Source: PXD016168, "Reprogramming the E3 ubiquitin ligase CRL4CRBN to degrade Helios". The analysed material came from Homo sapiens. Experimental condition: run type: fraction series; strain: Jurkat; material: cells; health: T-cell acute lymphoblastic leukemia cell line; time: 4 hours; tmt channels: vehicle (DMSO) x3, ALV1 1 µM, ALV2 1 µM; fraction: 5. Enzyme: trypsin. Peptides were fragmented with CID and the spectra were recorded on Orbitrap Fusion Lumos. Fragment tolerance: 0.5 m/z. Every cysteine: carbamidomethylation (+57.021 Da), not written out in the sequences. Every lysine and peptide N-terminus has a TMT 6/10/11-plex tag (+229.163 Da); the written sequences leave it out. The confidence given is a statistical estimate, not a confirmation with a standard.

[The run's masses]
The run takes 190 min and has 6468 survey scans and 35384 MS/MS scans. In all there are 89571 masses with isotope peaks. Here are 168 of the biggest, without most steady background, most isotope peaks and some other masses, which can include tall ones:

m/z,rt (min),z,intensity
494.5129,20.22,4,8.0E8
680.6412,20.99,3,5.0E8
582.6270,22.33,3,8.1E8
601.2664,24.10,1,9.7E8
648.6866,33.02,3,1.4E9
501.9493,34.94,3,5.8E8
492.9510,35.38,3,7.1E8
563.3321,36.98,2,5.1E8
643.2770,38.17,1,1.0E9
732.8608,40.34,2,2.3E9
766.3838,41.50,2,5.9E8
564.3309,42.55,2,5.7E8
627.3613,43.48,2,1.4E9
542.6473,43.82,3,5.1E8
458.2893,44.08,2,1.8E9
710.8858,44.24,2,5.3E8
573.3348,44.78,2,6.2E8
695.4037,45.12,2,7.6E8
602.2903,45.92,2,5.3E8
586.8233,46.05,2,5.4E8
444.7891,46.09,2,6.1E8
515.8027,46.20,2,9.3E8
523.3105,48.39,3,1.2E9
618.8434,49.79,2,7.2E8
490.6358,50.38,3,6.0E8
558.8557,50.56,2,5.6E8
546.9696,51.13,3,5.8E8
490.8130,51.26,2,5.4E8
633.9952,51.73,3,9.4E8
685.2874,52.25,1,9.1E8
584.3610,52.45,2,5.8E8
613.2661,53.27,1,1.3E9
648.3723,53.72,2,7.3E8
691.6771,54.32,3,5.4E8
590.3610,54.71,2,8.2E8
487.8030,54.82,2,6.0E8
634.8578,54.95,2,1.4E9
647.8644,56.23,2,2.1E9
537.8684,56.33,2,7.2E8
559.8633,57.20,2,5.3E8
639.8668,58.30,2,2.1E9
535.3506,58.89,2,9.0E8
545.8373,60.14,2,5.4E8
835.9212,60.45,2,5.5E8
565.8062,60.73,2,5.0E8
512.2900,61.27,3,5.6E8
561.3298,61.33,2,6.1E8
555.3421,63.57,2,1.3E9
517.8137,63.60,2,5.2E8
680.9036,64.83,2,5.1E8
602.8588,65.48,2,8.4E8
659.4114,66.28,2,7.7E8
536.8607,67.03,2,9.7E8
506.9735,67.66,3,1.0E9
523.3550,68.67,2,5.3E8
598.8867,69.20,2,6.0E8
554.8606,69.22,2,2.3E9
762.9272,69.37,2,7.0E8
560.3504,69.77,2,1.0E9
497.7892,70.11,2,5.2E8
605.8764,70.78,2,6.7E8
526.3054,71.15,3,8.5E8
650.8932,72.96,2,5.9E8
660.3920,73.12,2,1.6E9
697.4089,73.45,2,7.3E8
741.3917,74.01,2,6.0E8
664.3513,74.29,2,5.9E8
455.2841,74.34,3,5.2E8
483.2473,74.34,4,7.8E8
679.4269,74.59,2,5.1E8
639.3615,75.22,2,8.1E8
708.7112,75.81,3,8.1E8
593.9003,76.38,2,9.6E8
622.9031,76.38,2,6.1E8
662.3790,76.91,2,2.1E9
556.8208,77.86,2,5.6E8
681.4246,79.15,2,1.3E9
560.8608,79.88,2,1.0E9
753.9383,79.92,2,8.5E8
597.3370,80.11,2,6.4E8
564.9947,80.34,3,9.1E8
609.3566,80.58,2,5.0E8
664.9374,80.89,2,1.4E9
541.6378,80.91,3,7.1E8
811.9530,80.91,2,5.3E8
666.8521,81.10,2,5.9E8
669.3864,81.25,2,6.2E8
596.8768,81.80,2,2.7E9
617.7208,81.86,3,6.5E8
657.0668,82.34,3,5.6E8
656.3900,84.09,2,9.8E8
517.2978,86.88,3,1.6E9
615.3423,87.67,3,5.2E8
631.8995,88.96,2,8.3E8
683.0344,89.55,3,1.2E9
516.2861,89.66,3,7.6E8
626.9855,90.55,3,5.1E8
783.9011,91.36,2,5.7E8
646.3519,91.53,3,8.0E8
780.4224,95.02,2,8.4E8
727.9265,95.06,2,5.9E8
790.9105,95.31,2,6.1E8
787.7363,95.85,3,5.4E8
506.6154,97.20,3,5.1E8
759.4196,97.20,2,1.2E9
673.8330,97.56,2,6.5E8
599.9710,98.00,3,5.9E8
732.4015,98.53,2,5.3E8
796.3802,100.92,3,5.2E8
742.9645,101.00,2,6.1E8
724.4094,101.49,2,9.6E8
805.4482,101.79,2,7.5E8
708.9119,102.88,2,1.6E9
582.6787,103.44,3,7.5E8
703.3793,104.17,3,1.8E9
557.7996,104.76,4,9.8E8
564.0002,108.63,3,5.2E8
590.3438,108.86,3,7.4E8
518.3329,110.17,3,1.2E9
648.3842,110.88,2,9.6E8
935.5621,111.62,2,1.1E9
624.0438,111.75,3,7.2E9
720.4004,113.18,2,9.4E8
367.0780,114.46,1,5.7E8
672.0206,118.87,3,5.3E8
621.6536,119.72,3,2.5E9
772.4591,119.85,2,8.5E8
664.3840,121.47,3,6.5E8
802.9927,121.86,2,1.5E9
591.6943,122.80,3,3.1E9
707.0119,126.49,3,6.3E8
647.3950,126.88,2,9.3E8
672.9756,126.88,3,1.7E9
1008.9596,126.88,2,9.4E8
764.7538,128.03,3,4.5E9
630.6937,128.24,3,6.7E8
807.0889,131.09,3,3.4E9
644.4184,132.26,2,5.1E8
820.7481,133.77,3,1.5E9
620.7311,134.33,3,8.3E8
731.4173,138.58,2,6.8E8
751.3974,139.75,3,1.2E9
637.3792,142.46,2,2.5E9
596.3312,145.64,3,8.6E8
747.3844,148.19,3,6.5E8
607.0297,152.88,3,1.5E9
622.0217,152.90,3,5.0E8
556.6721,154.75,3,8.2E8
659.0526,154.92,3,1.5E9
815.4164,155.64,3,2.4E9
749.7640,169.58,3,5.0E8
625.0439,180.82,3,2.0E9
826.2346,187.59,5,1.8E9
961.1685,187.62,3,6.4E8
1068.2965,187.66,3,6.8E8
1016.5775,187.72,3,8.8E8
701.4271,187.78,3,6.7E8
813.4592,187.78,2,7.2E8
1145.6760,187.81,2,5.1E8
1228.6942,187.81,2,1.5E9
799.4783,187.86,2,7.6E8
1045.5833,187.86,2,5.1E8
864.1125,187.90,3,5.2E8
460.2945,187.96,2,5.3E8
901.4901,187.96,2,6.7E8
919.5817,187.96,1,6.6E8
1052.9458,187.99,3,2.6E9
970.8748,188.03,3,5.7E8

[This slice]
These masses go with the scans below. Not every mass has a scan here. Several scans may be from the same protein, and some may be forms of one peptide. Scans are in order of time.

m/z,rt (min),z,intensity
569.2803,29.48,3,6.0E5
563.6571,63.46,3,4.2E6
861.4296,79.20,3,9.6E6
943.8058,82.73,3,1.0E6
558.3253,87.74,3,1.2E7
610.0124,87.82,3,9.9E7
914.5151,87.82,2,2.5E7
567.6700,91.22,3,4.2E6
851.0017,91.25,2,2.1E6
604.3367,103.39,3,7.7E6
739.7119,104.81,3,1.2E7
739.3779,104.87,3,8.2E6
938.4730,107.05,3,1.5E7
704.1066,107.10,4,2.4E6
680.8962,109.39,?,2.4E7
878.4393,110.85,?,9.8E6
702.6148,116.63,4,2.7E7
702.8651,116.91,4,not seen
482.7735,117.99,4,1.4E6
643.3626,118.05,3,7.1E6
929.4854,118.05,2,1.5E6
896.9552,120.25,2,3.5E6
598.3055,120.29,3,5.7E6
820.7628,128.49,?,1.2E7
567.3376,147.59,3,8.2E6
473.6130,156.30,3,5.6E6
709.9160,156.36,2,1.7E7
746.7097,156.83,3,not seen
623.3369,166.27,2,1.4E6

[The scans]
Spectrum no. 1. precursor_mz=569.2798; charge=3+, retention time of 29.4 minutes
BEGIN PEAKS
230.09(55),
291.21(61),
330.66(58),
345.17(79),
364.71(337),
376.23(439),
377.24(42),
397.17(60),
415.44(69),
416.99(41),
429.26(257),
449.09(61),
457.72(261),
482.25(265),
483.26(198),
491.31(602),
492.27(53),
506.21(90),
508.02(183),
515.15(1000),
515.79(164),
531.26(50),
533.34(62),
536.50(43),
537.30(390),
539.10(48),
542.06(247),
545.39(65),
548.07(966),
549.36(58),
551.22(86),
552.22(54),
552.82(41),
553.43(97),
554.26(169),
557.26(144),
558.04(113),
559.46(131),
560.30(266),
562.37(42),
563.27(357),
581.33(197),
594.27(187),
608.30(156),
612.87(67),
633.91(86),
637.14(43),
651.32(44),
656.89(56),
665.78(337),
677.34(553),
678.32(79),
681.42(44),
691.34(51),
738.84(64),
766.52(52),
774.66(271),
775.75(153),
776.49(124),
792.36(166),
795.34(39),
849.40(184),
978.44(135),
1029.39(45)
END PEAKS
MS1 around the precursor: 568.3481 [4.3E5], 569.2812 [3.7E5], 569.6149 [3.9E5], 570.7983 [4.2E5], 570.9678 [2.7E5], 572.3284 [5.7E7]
Peptide: N(deam)HVM(ox)EGDWDK
Chance of being right: 99%
Protein: WD repeat-containing protein 26 (WDR26, Q9H7D7)
Peak identities: 376.23 (y1), 491.31 (y2), 677.34 (y3), 792.36 (y4), 849.40 (y5), 978.44 (y6), 612.87 (y8++), 681.42 (y9++), 345.17 (b1), 482.25 (b2), 581.33 (b3), 291.21 (b3++), 364.71 (b4++), 429.26 (b5++), 457.72 (b6++), 1029.39 (b7), 515.15 (b7++), 608.30 (b8++), 665.78 (b9++), 554.26 (y7-H2O++), 506.21 (b7-H2O++), 377.24 (y1 M+1), 492.27 (y2 M+1), 678.32 (y3 M+1)

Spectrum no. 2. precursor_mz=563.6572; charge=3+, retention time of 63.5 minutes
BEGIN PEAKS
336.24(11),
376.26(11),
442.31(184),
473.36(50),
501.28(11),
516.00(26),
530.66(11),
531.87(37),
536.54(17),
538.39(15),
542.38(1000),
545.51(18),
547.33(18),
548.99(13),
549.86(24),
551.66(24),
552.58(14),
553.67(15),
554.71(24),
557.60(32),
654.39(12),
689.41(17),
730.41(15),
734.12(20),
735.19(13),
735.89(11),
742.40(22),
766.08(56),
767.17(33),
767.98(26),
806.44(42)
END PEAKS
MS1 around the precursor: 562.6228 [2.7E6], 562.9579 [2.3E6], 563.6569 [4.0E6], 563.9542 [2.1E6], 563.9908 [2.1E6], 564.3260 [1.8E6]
Peptide: TALRPDM(ox)WPK
Chance of being right: 99%
Protein: Transformation/transcription domain-associated protein (TRRAP, Q9Y4A5)
Peak identities: 473.36 (y2), 806.44 (y4), 442.31 (b6++), 516.00 (b7++)

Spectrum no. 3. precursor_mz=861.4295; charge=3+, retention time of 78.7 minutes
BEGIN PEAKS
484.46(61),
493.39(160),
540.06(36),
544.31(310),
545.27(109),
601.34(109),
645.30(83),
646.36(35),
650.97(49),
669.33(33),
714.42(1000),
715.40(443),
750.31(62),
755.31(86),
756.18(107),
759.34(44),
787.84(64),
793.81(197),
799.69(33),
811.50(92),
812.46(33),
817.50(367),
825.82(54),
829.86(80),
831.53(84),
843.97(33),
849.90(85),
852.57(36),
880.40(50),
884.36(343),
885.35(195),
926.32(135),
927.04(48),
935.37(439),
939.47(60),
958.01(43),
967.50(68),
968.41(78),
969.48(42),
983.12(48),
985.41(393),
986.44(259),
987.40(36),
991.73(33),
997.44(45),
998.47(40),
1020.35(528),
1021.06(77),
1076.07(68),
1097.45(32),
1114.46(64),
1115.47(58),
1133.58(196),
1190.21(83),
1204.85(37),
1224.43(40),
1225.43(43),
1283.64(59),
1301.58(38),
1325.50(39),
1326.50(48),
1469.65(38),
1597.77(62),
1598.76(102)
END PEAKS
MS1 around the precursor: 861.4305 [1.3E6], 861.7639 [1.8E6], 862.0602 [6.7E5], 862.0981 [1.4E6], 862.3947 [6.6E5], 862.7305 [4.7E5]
Peptide: NSAVLPPTCLGEEPENTPANSR
Chance of being right: 99%
Protein: Protein phosphatase 1H (PPM1H, Q9ULR3)
Peak identities: 544.31 (y5), 645.30 (y6), 759.34 (y7), 985.41 (y9), 493.39 (y9++), 1114.46 (y10), 650.97 (y12++), 935.37 (y17++), 601.34 (b4), 714.42 (b5), 811.50 (b6), 1597.77 (b13), 1020.35 (b17++), 967.50 (y9-H2O), 968.41 (y9-NH3), 1097.45 (y10-NH3), 926.32 (y17-NH3++ or y17-H2O++), 545.27 (y5 M+1), 646.36 (y6 M+1), 715.40 (b5 M+1), 812.46 (b6 M+1), 986.44 (y9 M+1)

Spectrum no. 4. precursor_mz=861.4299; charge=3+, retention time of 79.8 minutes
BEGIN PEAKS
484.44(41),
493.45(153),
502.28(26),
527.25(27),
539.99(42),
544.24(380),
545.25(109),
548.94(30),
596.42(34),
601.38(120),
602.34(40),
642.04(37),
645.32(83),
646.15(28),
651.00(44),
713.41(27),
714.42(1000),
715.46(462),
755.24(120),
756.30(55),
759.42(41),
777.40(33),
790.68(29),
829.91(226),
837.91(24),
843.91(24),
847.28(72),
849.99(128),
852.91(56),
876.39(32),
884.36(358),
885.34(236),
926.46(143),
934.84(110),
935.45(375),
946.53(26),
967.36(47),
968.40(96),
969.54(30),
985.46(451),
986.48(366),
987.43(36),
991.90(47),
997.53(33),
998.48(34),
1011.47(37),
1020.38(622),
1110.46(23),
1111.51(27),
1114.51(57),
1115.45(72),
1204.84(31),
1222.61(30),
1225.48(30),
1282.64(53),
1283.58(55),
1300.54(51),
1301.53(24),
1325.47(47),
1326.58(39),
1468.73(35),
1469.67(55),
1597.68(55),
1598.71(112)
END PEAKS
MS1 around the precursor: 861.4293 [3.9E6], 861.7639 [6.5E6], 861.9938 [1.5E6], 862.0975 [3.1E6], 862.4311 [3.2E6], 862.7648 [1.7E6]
The same precursor as scan 3. Recurring here: scan 3's b17++, y5, y6, y7, y9, y9++, y10 and y12++.
Peptide: NSAVLPPTCLGEEPENTPANSR
Chance of being right: 90%
Protein: Protein phosphatase 1H (PPM1H, Q9ULR3)
Peak identities: 544.24 (y5), 645.32 (y6), 759.42 (y7), 985.46 (y9), 493.45 (y9++), 1114.51 (y10), 1300.54 (y12), 651.00 (y12++), 837.91 (y15++), 934.84 (y17++), 502.28 (b3), 601.38 (b4), 714.42 (b5), 1468.73 (b12), 1597.68 (b13), 1020.38 (b17++), 527.25 (y5-NH3), 967.36 (y9-H2O), 968.40 (y9-NH3), 1283.58 (y12-NH3), 545.25 (y5 M+1), 602.34 (b4 M+1), 646.15 (y6 M+1), 715.46 (b5 M+1), 1301.53 (y12 M+1)

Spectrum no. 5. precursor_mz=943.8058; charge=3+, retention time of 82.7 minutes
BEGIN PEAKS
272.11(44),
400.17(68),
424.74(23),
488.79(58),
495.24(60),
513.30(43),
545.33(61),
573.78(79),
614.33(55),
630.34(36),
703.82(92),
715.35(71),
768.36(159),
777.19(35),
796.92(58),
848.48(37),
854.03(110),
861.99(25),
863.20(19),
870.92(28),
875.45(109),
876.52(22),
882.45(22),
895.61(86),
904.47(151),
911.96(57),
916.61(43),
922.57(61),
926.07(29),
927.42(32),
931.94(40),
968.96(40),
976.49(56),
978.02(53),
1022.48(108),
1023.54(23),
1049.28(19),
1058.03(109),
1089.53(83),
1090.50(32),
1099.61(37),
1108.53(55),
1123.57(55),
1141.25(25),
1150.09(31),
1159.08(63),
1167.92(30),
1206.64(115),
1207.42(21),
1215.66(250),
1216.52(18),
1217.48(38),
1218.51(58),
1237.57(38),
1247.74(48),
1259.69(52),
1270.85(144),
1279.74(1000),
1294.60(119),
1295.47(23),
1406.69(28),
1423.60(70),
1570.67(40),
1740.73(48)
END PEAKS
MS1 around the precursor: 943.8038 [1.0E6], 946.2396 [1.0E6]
Peptide: HQPANAQIGLM(ox)EGNTFCTTLQPR
Chance of being right: 99%
Protein: Transformation/transcription domain-associated protein (TRRAP, Q9Y4A5)
Peak identities: 272.11 (y2), 400.17 (y3), 513.30 (y4), 614.33 (y5), 715.35 (y6), 875.45 (y7), 1022.48 (y8), 1123.57 (y9), 1237.57 (y10), 1294.60 (y11), 1423.60 (y12), 1570.67 (y13), 1740.73 (y15), 870.92 (y15++), 927.42 (y16++), 848.48 (b6), 424.74 (b6++), 976.49 (b7), 488.79 (b7++), 1089.53 (b8), 545.33 (b8++), 573.78 (b9++), 1259.69 (b10), 630.34 (b10++), 1406.69 (b11), 768.36 (b12++), 796.92 (b13++), 854.03 (b14++), 904.47 (b15++), 978.02 (b16++), 1058.03 (b17++), 1108.53 (b18++), 1215.66 (b20++), 1279.74 (b21++), 861.99 (y15-H2O++), 895.61 (b15-H2O++), 968.96 (b16-H2O++), 1099.61 (b18-H2O++), 1150.09 (b19-H2O++), 1206.64 (b20-H2O++), 1270.85 (b21-H2O++), 876.52 (y7 M+1), 1023.54 (y8 M+1), 1090.50 (b8 M+1), 1295.47 (y11 M+1)

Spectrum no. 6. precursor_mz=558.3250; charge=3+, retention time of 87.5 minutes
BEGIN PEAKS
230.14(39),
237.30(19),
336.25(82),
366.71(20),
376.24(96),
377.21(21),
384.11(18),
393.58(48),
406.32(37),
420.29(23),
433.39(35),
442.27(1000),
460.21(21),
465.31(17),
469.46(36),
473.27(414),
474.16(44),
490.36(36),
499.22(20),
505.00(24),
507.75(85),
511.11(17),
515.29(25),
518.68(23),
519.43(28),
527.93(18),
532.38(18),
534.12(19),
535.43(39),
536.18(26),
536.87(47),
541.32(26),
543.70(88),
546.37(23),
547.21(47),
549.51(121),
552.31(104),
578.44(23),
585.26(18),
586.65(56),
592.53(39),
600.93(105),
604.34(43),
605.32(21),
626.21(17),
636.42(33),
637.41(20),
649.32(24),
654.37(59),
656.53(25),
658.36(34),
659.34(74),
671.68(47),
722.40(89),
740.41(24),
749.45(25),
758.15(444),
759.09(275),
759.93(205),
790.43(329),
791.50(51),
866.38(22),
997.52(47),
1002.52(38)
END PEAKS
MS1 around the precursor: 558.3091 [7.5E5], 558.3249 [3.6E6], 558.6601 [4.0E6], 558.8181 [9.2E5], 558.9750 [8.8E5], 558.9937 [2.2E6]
Against scan 2, this peptide measures about 16.00 Da lighter. Recurring here: scan 2's b6++ and y2. Moved by the same mass, divided by the ion's charge: scan 2's b7++ to 507.75, y4 to 790.43.
Peptide: TALRPDMWPK
Chance of being right: 99%
Protein: Transformation/transcription domain-associated protein (TRRAP, Q9Y4A5)
Peak identities: 376.24 (y1), 473.27 (y2), 659.34 (y3), 790.43 (y4), 1002.52 (y6), 636.42 (y8++), 515.29 (b3), 336.25 (b4++), 442.27 (b6++), 507.75 (b7++), 600.93 (b8++), 649.32 (b9++), 654.37 (b4-NH3), 997.52 (b7-NH3), 552.31 (parent-H2O+++), 377.21 (y1 M+1), 474.16 (y2 M+1), 791.50 (y4 M+1)

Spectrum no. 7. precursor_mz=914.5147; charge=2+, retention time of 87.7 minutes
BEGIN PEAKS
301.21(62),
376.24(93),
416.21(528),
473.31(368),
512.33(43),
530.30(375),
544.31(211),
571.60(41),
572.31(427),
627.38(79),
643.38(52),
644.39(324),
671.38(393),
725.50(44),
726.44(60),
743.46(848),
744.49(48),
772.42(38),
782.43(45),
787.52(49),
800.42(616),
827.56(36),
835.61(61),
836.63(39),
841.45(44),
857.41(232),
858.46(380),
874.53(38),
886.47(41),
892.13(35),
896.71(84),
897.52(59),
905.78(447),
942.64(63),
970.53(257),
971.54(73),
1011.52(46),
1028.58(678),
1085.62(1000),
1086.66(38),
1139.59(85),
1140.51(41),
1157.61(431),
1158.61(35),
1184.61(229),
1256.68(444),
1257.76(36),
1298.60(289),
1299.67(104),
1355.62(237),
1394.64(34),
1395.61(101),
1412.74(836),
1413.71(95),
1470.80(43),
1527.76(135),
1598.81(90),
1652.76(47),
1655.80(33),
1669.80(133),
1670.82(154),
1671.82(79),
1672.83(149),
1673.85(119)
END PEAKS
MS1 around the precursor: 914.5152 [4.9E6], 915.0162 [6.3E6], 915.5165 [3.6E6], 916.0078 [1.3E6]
Peptide: ADGVVEGIDVNGPK
Chance of being right: 99%
Protein: UBX domain-containing protein 7 (UBXN7, O94888)
Peak identities: 376.24 (y1), 473.31 (y2), 530.30 (y3), 644.39 (y4), 743.46 (y5), 858.46 (y6), 1028.58 (y8), 1157.61 (y9), 1256.68 (y10), 1412.74 (y12), 1527.76 (y13), 301.21 (b1), 416.21 (b2), 572.31 (b4), 671.38 (b5), 800.42 (b6), 857.41 (b7), 970.53 (b8), 1085.62 (b9), 1184.61 (b10), 1298.60 (b11), 512.33 (y3-H2O), 627.38 (y4-NH3), 725.50 (y5-H2O), 726.44 (y5-NH3), 841.45 (y6-NH3), 1011.52 (y8-NH3), 1139.59 (y9-H2O), 782.43 (b6-H2O), 544.31 (a4), 643.38 (a5), 772.42 (a6), 1355.62 (b12 or y11), 905.78 (parent-H2O++), 744.49 (y5 M+1), 1086.66 (b9 M+1), 1158.61 (y9 M+1), 1257.76 (y10 M+1), 1299.67 (b11 M+1), 1413.71 (y12 M+1)

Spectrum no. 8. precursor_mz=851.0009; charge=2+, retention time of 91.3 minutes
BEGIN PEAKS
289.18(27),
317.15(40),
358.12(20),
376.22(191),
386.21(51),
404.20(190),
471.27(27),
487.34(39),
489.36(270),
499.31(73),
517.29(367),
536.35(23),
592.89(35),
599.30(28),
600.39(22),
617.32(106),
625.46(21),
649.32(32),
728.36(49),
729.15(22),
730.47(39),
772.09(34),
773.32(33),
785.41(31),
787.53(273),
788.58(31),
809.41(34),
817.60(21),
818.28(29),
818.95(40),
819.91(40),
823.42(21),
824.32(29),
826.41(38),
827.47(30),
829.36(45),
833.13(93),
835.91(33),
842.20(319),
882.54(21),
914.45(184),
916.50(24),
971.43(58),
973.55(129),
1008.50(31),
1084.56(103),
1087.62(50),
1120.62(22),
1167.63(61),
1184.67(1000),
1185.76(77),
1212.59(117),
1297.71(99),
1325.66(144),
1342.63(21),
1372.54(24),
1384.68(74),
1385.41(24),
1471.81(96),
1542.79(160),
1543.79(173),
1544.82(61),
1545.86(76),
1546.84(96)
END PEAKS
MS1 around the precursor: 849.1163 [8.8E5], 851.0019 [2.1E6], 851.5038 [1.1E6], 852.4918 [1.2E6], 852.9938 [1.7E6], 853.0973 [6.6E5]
Peptide: SSLPNGEGLQLK
Chance of being right: 99%
Protein: Protein phosphatase 1H (PPM1H, Q9ULR3)
Peak identities: 489.36 (y2), 617.32 (y3), 730.47 (y4), 787.53 (y5), 916.50 (y6), 973.55 (y7), 487.34 (y7++), 1087.62 (y8), 1184.67 (y9), 592.89 (y9++), 1297.71 (y10), 649.32 (y10++), 1384.68 (y11), 317.15 (b1), 404.20 (b2), 517.29 (b3), 728.36 (b5), 785.41 (b6), 914.45 (b7), 971.43 (b8), 1084.56 (b9), 1212.59 (b10), 1325.66 (b11), 471.27 (y2-H2O), 599.30 (y3-H2O), 1167.63 (y9-NH3), 386.21 (b2-H2O), 499.31 (b3-H2O), 289.18 (a1), 376.22 (y1 or a2), 842.20 (parent-H2O++), 788.58 (y5 M+1), 1185.76 (y9 M+1)

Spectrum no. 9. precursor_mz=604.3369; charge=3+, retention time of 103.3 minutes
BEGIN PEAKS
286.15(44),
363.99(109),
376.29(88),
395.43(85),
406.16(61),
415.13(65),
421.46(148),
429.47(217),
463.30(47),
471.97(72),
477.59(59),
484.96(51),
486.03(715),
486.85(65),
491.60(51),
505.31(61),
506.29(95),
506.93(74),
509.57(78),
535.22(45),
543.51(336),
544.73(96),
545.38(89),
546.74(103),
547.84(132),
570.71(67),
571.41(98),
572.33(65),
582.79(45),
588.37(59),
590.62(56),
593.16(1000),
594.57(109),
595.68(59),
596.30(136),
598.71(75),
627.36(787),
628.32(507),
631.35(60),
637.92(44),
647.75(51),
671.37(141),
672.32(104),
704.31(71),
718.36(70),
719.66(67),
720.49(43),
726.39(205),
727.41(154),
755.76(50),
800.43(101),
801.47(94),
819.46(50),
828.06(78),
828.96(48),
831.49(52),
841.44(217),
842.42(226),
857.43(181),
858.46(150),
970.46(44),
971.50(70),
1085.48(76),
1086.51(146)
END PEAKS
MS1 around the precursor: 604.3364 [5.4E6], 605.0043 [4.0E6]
Against scan 7, the neutral mass is about 17.03 Da lighter. Recurring here: scan 7's b5, b6, b7, b8, b9 and y1. Shifted by that mass: that scan's y4 to 627.36, y5 to 726.39, y6 to 841.44.
Peptide: ADGVVEGIDVN(-nh3)GPK
Chance of being right: 70%
Could also be: something else, probability 30%
Protein: UBX domain-containing protein 7 (UBXN7, O94888), if the peptide is right
Peak identities: 376.29 (y1), 627.36 (y4), 726.39 (y5), 363.99 (y5++), 841.44 (y6), 421.46 (y6++), 506.29 (y8++), 570.71 (y9++), 671.37 (b5), 800.43 (b6), 857.43 (b7), 429.47 (b7++), 970.46 (b8), 486.03 (b8++), 1085.48 (b9), 543.51 (b9++), 593.16 (b10++), 718.36 (b13++)

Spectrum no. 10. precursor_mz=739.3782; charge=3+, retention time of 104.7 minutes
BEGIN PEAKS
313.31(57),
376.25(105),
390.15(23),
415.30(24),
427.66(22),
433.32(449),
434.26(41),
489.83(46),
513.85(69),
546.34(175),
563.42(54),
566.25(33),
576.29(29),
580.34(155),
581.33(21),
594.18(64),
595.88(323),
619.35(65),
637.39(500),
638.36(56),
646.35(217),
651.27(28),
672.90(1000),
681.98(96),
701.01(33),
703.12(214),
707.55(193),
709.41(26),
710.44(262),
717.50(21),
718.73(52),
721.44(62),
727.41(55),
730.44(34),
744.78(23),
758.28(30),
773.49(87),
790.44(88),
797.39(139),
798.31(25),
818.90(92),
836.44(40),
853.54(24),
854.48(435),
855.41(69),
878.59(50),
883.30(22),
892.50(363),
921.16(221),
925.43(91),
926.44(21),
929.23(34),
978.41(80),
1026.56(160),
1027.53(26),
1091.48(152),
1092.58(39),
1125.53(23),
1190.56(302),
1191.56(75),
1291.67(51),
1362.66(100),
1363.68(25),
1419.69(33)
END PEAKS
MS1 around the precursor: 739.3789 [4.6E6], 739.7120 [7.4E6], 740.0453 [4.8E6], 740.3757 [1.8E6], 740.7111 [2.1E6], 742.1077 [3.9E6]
Peptide: AGGGGGGDYGLVTAGCGFGK
Chance of being right: 99%
Protein: Protein phosphatase PTC7 homolog (PPTC7, Q8NI37)
Peak identities: 376.25 (y1), 433.32 (y2), 580.34 (y3), 637.39 (y4), 797.39 (y5), 854.48 (y6), 427.66 (y6++), 925.43 (y7), 1026.56 (y8), 513.85 (y8++), 1125.53 (y9), 758.28 (b8), 978.41 (b10), 489.83 (b10++), 1091.48 (b11), 546.34 (b11++), 1190.56 (b12), 595.88 (b12++), 1291.67 (b13), 646.35 (b13++), 1362.66 (b14), 681.98 (b14++), 1419.69 (b15), 710.44 (b15++), 790.44 (b16++), 818.90 (b17++), 892.50 (b18++), 619.35 (y4-H2O), 836.44 (y6-H2O), 672.90 (b14-H2O++), 921.16 (b19++ or y18-H2O++), 434.26 (y2 M+1), 581.33 (y3 M+1), 638.36 (y4 M+1), 798.31 (y5 M+1), 855.41 (y6 M+1), 926.44 (y7 M+1), 1027.53 (y8 M+1), 1092.58 (b11 M+1), 1191.56 (b12 M+1), 1363.68 (b14 M+1)

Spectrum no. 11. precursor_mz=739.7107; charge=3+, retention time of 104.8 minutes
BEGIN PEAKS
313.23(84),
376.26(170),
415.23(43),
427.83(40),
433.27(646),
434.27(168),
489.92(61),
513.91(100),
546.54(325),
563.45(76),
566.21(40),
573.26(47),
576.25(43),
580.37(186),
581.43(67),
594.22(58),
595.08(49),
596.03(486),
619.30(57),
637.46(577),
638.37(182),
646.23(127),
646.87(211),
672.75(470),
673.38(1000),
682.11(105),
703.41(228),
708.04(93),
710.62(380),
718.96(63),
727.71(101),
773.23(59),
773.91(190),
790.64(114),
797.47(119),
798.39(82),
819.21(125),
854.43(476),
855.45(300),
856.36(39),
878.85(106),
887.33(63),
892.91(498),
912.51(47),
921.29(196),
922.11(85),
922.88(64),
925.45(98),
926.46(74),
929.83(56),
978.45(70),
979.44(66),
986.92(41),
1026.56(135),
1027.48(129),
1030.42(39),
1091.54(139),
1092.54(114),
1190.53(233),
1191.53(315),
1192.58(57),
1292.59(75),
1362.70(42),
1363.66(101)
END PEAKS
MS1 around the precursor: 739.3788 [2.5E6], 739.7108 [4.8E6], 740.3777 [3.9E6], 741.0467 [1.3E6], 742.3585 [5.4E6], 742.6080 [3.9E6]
Peptide: AGGGGGGDYGLVTAGCGFGK at M+1
Chance of being right: 99%
Protein: Protein phosphatase PTC7 homolog (PPTC7, Q8NI37)
Peak identities: 376.26 (y1), 433.27 (y2), 580.37 (y3), 637.46 (y4), 797.47 (y5), 854.43 (y6), 427.83 (y6++), 925.45 (y7), 1026.56 (y8), 513.91 (y8++), 929.83 (y18++), 415.23 (b3), 978.45 (b10), 489.92 (b10++), 1091.54 (b11), 546.54 (b11++), 1190.53 (b12), 596.03 (b12++), 646.23 (b13++), 1362.70 (b14), 682.11 (b14++), 710.62 (b15++), 790.64 (b16++), 819.21 (b17++), 892.91 (b18++), 672.75 (b14-H2O++), 434.27 (y2 M+1), 581.43 (y3 M+1), 638.37 (y4 M+1), 855.45 (y6 M+1), 926.46 (y7 M+1), 1092.54 (b11 M+1)

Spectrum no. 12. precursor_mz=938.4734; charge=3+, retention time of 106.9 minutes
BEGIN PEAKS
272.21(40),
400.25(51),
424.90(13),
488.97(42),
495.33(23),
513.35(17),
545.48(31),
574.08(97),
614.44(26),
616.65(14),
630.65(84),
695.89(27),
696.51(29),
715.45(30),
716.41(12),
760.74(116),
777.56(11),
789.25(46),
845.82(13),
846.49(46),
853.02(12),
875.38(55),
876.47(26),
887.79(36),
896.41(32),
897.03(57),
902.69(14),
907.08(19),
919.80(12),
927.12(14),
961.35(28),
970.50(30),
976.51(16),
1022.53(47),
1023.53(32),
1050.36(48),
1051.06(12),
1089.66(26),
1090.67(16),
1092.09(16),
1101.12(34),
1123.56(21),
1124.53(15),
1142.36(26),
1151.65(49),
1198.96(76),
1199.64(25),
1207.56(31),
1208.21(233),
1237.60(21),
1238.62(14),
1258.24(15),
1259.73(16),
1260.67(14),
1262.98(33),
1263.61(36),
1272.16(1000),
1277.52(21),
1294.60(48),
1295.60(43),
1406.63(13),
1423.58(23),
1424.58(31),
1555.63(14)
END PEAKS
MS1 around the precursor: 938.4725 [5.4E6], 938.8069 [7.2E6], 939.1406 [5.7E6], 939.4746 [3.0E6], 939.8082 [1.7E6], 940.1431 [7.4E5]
Against scan 5, this peptide measures about 16.00 Da lighter. The peaks in common include scan 5's y5, y6, y7, y8, y9, y10, y11 and y12. Shifted by that mass, divided by the ion's charge: scan 5's b12++ to 760.74, b15++ to 896.41, b20++ to 1207.56.
Peptide: HQPANAQIGLMEGNTFCTTLQPR
Chance of being right: 99%
Protein: Transformation/transcription domain-associated protein (TRRAP, Q9Y4A5)
Peak identities: 272.21 (y2), 400.25 (y3), 513.35 (y4), 614.44 (y5), 715.45 (y6), 875.38 (y7), 1022.53 (y8), 1123.56 (y9), 1237.60 (y10), 1294.60 (y11), 1423.58 (y12), 976.51 (b7), 488.97 (b7++), 1089.66 (b8), 545.48 (b8++), 574.08 (b9++), 1259.73 (b10), 630.65 (b10++), 695.89 (b11++), 760.74 (b12++), 896.41 (b15++), 1207.56 (b20++), 716.41 (y6 M+1), 876.47 (y7 M+1), 1023.53 (y8 M+1), 1090.67 (b8 M+1), 1124.53 (y9 M+1), 1238.62 (y10 M+1), 1260.67 (b10 M+1), 1295.60 (y11 M+1)

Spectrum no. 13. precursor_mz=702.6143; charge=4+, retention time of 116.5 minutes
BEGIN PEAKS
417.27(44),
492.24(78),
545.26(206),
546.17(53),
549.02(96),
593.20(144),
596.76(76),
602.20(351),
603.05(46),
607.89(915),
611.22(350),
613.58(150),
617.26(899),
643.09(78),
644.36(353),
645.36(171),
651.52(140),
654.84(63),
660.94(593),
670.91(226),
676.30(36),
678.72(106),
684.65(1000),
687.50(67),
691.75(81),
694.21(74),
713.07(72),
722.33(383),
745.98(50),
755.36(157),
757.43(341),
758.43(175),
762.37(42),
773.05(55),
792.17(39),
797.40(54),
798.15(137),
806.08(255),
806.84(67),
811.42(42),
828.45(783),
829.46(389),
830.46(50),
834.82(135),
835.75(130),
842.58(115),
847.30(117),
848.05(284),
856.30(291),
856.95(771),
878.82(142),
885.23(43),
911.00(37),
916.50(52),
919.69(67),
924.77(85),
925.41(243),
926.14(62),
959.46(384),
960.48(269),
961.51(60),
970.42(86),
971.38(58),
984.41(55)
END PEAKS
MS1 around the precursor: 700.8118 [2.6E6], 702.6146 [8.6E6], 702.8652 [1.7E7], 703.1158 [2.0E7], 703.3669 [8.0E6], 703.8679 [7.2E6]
Peptide: FDTTFESARPTQTHMALVQLER
Chance of being right: 99%
Protein: NAD-dependent protein deacylase sirtuin-6 (SIRT6, Q8N6T7)
Peak identities: 417.27 (y3), 545.26 (y4), 644.36 (y5), 757.43 (y6), 828.45 (y7), 959.46 (y8), 549.02 (y9++), 762.37 (y13++), 919.69 (y16++), 613.58 (y16+++), 492.24 (b2), 593.20 (b3), 970.42 (b6), 806.08 (b12++), 856.30 (b13++), 925.41 (b14++), 617.26 (b14+++), 660.94 (b15+++), 684.65 (b16+++), 722.33 (b17+++), 676.30 (b4-H2O), 546.17 (y4 M+1), 645.36 (y5 M+1), 758.43 (y6 M+1), 829.46 (y7 M+1), 960.48 (y8 M+1), 971.38 (b6 M+1)

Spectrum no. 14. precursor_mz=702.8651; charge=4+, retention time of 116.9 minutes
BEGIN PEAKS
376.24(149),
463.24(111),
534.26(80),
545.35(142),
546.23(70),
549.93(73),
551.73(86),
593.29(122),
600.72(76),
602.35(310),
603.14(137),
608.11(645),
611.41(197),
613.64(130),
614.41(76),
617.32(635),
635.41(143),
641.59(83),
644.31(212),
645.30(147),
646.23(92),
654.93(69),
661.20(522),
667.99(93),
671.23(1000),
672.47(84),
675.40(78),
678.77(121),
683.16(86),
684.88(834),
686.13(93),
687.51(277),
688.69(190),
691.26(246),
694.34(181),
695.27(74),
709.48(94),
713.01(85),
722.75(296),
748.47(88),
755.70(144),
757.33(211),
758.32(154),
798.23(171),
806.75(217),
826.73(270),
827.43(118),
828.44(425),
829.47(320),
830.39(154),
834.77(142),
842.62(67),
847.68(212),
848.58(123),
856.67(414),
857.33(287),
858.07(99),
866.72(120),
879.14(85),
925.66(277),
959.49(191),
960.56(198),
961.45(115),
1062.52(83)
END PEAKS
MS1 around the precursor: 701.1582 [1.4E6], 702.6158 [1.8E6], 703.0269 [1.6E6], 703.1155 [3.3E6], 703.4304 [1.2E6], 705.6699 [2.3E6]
Peptide: FDTTFESARPTQTHMALVQLER at M+1
Chance of being right: 98%
Protein: NAD-dependent protein deacylase sirtuin-6 (SIRT6, Q8N6T7)
Peak identities: 545.35 (y4), 644.31 (y5), 757.33 (y6), 828.44 (y7), 959.49 (y8), 593.29 (b3), 694.34 (b4), 691.26 (b10++), 856.67 (b13++), 617.32 (b14+++), 546.23 (y4 M+1), 695.27 (b4 M+1)

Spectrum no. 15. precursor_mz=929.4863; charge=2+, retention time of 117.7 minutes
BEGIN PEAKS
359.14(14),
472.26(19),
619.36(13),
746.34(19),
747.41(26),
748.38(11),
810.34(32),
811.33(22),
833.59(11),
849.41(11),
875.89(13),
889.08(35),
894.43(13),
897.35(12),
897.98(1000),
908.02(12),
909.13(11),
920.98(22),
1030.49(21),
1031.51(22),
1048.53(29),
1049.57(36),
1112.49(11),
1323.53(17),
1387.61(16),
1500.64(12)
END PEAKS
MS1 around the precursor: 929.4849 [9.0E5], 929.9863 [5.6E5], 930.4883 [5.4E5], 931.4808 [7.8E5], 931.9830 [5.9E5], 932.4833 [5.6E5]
Peptide: EIFQTTVPYM(ox)VER
Chance of being right: 90%
Protein: Transformation/transcription domain-associated protein (TRRAP, Q9Y4A5)
Peak identities: 810.34 (y6), 359.14 (b1), 472.26 (b2), 619.36 (b3), 747.41 (b4), 1048.53 (b7), 1030.49 (b7-H2O), 1031.51 (b7-NH3), 748.38 (b4 M+1)

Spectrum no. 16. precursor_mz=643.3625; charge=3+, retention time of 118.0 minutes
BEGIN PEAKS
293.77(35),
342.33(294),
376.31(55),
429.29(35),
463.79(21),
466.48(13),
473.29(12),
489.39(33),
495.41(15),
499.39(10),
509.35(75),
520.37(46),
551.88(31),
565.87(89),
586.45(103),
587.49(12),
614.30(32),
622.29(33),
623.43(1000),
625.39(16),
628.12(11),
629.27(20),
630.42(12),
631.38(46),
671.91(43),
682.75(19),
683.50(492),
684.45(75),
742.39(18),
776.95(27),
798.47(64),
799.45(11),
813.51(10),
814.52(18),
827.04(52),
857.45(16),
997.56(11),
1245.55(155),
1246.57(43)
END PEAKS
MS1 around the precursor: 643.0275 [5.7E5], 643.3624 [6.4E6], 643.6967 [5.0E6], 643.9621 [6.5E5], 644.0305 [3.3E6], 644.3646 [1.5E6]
Peptide: VYHLDCLDPPLK
Chance of being right: 99%
Protein: Isoform 2 of PHD finger protein 21A (PHF21A, Q96BD5-2) (or a close relative)
Peak identities: 376.31 (y1), 489.39 (y2), 586.45 (y3), 293.77 (y3++), 683.50 (y4), 342.33 (y4++), 798.47 (y5), 857.45 (b5), 429.29 (b5++), 509.35 (b6++), 565.87 (b7++), 1245.55 (b8), 623.43 (b8++), 671.91 (b9++), 776.95 (b11++), 614.30 (b8-H2O++), 587.49 (y3 M+1), 684.45 (y4 M+1), 799.45 (y5 M+1), 1246.57 (b8 M+1)

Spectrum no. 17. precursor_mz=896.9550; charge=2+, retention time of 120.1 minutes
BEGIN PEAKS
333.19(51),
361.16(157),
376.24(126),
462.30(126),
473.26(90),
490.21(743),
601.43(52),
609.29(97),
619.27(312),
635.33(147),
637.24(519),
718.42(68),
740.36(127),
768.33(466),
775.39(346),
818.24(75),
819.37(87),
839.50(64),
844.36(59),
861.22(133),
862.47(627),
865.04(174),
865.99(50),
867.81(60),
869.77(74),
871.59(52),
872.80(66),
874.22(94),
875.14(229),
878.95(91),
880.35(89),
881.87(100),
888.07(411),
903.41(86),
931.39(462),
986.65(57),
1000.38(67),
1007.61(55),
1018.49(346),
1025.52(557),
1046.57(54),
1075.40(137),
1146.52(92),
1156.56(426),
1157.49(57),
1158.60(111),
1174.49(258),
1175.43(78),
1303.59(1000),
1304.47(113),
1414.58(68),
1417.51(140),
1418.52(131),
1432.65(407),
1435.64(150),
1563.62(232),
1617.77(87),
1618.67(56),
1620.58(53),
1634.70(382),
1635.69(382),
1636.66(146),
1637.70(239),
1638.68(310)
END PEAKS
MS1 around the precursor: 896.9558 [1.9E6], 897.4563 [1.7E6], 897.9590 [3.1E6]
Peptide: MEFMYSGVENK
Chance of being right: 99%
Protein: Integrator complex subunit 4 (INTS4, Q96HW7)
Peak identities: 376.24 (y1), 619.27 (y3), 718.42 (y4), 775.39 (y5), 862.47 (y6), 1025.52 (y7), 1156.56 (y8), 1303.59 (y9), 1432.65 (y10), 361.16 (b1), 637.24 (b3), 768.33 (b4), 931.39 (b5), 1018.49 (b6), 1075.40 (b7), 1174.49 (b8), 1417.51 (b10), 473.26 (y2-NH3), 601.43 (y3-H2O), 844.36 (y6-H2O), 1007.61 (y7-H2O), 1414.58 (y10-H2O), 1000.38 (b6-H2O), 333.19 (a1), 462.30 (a2), 609.29 (a3), 740.36 (a4), 903.41 (a5), 1146.52 (a8), 490.21 (b2 or y2), 888.07 (parent-H2O++), 1175.43 (b8 M+1), 1304.47 (y9 M+1), 1418.52 (b10 M+1)

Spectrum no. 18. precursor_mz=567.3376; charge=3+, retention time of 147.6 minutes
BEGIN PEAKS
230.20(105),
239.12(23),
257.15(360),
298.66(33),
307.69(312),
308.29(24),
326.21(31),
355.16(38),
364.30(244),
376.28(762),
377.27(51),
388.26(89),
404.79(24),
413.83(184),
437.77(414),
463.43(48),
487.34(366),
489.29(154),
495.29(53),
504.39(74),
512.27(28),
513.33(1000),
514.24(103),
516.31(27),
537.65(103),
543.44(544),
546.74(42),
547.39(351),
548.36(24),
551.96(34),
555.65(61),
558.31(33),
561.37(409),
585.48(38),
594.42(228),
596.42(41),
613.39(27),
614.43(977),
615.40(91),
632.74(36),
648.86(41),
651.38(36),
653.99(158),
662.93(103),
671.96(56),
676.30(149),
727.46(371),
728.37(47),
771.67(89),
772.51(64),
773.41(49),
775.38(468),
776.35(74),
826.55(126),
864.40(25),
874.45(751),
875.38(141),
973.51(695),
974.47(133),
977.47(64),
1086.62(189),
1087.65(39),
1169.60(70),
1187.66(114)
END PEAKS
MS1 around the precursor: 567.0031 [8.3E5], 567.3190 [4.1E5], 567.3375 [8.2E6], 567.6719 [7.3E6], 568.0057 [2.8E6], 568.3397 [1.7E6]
Peptide: WMEVVVITHK
Chance of being right: 99%
Protein: Transformation/transcription domain-associated protein (TRRAP, Q9Y4A5)
Peak identities: 376.28 (y1), 513.33 (y2), 257.15 (y2++), 614.43 (y3), 307.69 (y3++), 727.46 (y4), 364.30 (y4++), 826.55 (y5), 413.83 (y5++), 463.43 (y6++), 547.39 (b2), 676.30 (b3), 775.38 (b4), 874.45 (b5), 437.77 (b5++), 973.51 (b6), 487.34 (b6++), 1086.62 (b7), 1187.66 (b8), 594.42 (b8++), 662.93 (b9++), 495.29 (y2-H2O), 596.42 (y3-H2O), 404.79 (y5-H2O++), 585.48 (b8-H2O++), 653.99 (b9-H2O++), 388.26 (a1), 561.37 (parent-H2O+++), 377.27 (y1 M+1), 514.24 (y2 M+1), 548.36 (b2 M+1), 615.40 (y3 M+1), 728.37 (y4 M+1), 776.35 (b4 M+1), 875.38 (b5 M+1), 974.47 (b6 M+1), 1087.65 (b7 M+1)

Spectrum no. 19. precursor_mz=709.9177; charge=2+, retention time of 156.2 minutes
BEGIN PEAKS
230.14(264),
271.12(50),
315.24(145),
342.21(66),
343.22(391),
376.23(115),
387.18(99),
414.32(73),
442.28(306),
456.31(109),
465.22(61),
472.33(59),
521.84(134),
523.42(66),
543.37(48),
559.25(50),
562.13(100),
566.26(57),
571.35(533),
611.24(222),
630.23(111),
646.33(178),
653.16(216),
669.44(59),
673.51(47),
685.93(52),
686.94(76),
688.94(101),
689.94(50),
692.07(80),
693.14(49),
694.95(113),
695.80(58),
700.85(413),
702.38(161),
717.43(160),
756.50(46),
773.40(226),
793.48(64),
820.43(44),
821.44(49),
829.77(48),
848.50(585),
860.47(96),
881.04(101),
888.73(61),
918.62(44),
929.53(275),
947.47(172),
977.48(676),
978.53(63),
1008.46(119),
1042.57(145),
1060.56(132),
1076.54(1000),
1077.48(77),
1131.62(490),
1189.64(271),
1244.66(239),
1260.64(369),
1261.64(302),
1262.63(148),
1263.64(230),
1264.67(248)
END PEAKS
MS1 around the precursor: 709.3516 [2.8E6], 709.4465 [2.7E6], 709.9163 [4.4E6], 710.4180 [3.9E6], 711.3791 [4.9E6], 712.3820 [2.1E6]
Peptide: LVEMASSLAIR
Chance of being right: 99%
Protein: Transformation/transcription domain-associated protein (TRRAP, Q9Y4A5)
Peak identities: 472.33 (y4), 559.25 (y5), 646.33 (y6), 717.43 (y7), 848.50 (y8), 977.48 (y9), 1076.54 (y10), 343.22 (b1), 442.28 (b2), 571.35 (b3), 702.38 (b4), 773.40 (b5), 860.47 (b6), 947.47 (b7), 1060.56 (b8), 1131.62 (b9), 1244.66 (b10), 342.21 (y3-NH3), 929.53 (b7-H2O), 1042.57 (b8-H2O), 315.24 (a1), 414.32 (a2), 543.37 (a3), 700.85 (parent-H2O++), 978.53 (y9 M+1), 1077.48 (y10 M+1)

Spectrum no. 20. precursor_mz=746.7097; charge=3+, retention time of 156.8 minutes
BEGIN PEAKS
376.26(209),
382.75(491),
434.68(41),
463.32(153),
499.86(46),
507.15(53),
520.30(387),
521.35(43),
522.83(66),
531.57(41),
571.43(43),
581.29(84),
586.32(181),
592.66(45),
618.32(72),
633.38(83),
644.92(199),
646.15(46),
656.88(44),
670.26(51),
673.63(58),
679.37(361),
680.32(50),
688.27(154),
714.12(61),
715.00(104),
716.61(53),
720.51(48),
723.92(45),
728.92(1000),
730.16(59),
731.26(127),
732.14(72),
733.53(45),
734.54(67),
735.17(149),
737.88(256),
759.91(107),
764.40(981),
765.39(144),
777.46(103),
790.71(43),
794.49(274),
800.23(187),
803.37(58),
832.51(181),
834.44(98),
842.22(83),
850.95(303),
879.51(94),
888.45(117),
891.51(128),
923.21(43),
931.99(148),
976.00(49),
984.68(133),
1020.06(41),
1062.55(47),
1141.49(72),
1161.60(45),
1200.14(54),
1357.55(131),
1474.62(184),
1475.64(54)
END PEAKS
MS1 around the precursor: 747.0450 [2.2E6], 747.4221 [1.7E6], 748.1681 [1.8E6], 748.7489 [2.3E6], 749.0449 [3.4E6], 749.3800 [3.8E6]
Peptide: GQFTTDFDFSVPGSM(ox)K
Chance of being right: 85%
Could also be: something else, probability 15%
Protein: Transformation/transcription domain-associated protein (TRRAP, Q9Y4A5)
Peak identities: 376.26 (y1), 879.51 (b6), 1141.49 (b8), 571.43 (b8++), 644.92 (b9++), 688.27 (b10++), 931.99 (b15++), 1357.55 (b10-H2O), 679.37 (b10-H2O++), 777.46 (b12-H2O++), 382.75 (y5++ or b5++), 728.92 (b11-H2O++ or y11-H2O++), 737.88 (y11++ or b11++), 764.40 (y5 or b5), 1474.62 (y11 or b11)

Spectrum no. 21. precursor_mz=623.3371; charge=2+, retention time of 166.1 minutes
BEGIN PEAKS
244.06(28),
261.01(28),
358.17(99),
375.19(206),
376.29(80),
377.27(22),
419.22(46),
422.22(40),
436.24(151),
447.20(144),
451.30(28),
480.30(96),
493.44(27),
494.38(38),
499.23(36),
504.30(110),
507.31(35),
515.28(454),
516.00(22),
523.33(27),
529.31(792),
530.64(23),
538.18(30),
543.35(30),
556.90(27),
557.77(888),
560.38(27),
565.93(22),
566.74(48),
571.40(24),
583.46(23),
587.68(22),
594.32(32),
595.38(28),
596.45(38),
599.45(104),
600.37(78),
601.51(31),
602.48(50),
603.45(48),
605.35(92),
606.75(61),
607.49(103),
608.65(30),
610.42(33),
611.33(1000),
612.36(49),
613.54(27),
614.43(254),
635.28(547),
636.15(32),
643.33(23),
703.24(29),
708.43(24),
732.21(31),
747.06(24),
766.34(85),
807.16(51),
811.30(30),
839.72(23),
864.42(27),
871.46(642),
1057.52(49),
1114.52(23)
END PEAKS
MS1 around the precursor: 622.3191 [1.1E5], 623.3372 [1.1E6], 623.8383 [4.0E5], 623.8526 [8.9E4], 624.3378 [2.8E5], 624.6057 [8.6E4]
Peptide: HLMPYWGI
Chance of being right: 99%
Protein: Dual specificity protein phosphatase 14 (DUSP14, O95147)
Peak identities: 375.19 (y3), 538.18 (y4), 635.28 (y5), 766.34 (y6), 480.30 (b2), 611.33 (b3), 708.43 (b4), 871.46 (b5), 436.24 (b5++), 1057.52 (b6), 529.31 (b6++), 1114.52 (b7), 557.77 (b7++), 358.17 (y3-NH3), 614.43 (parent-H2O++), 612.36 (b3 M+1), 636.15 (y5 M+1)

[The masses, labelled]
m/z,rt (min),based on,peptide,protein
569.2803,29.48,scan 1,N(deam)HVM(ox)EGDWDK,WDR26
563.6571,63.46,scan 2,TALRPDM(ox)WPK,TRRAP
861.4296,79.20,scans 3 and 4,NSAVLPPTCLGEEPENTPANSR,PPM1H
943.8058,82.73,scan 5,HQPANAQIGLM(ox)EGNTFCTTLQPR,TRRAP
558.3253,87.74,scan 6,TALRPDMWPK,TRRAP
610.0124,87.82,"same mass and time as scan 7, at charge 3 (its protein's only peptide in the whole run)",ADGVVEGIDVNGPK,UBXN7 (rests on one peptide)
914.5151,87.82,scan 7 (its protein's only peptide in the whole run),ADGVVEGIDVNGPK,UBXN7 (rests on one peptide)
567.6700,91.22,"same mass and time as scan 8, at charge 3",SSLPNGEGLQLK,PPM1H
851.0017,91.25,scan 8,SSLPNGEGLQLK,PPM1H
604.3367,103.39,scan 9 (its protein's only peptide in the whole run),ADGVVEGIDVN(-nh3)GPK (uncertain),"UBXN7, if the peptide is right (rests on one peptide)"
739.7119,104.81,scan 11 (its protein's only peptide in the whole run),AGGGGGGDYGLVTAGCGFGK at M+1,PPTC7 (rests on one peptide)
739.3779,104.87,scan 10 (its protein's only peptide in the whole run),AGGGGGGDYGLVTAGCGFGK,PPTC7 (rests on one peptide)
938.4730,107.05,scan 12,HQPANAQIGLMEGNTFCTTLQPR,TRRAP
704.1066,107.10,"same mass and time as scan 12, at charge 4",HQPANAQIGLMEGNTFCTTLQPR,TRRAP
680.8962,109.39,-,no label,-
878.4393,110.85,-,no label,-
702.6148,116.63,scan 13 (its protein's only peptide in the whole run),FDTTFESARPTQTHMALVQLER,SIRT6 (rests on one peptide)
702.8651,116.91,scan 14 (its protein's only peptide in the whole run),FDTTFESARPTQTHMALVQLER at M+1,SIRT6 (rests on one peptide)
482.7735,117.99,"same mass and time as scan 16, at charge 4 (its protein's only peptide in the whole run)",VYHLDCLDPPLK,PHF21A (or a close relative) (rests on one peptide)
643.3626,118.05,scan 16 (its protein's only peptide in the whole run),VYHLDCLDPPLK,PHF21A (or a close relative) (rests on one peptide)
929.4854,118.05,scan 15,EIFQTTVPYM(ox)VER,TRRAP
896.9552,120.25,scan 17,MEFMYSGVENK,INTS4
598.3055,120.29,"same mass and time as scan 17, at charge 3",MEFMYSGVENK,INTS4
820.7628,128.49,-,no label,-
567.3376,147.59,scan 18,WMEVVVITHK,TRRAP
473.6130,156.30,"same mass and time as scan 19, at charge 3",LVEMASSLAIR,TRRAP
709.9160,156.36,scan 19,LVEMASSLAIR,TRRAP
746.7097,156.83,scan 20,GQFTTDFDFSVPGSM(ox)K,TRRAP
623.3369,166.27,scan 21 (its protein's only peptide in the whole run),HLMPYWGI,DUSP14 (rests on one peptide)

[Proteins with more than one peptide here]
- Scans 2, 5, 6, 12, 15, 18, 19 and 20: 6 peptides of Transformation/transcription domain-associated protein (TRRAP, Q9Y4A5). These scans cover residues 649-661, 1299-1321, 1474-1483, 2132-2141, 2907-2917 and 3418-3433 of its 3859 residues.
- Scans 3, 4 and 8: 2 peptides of Protein phosphatase 1H (PPM1H, Q9ULR3). These scans cover residues 123-134 and 183-204 of its 514 residues.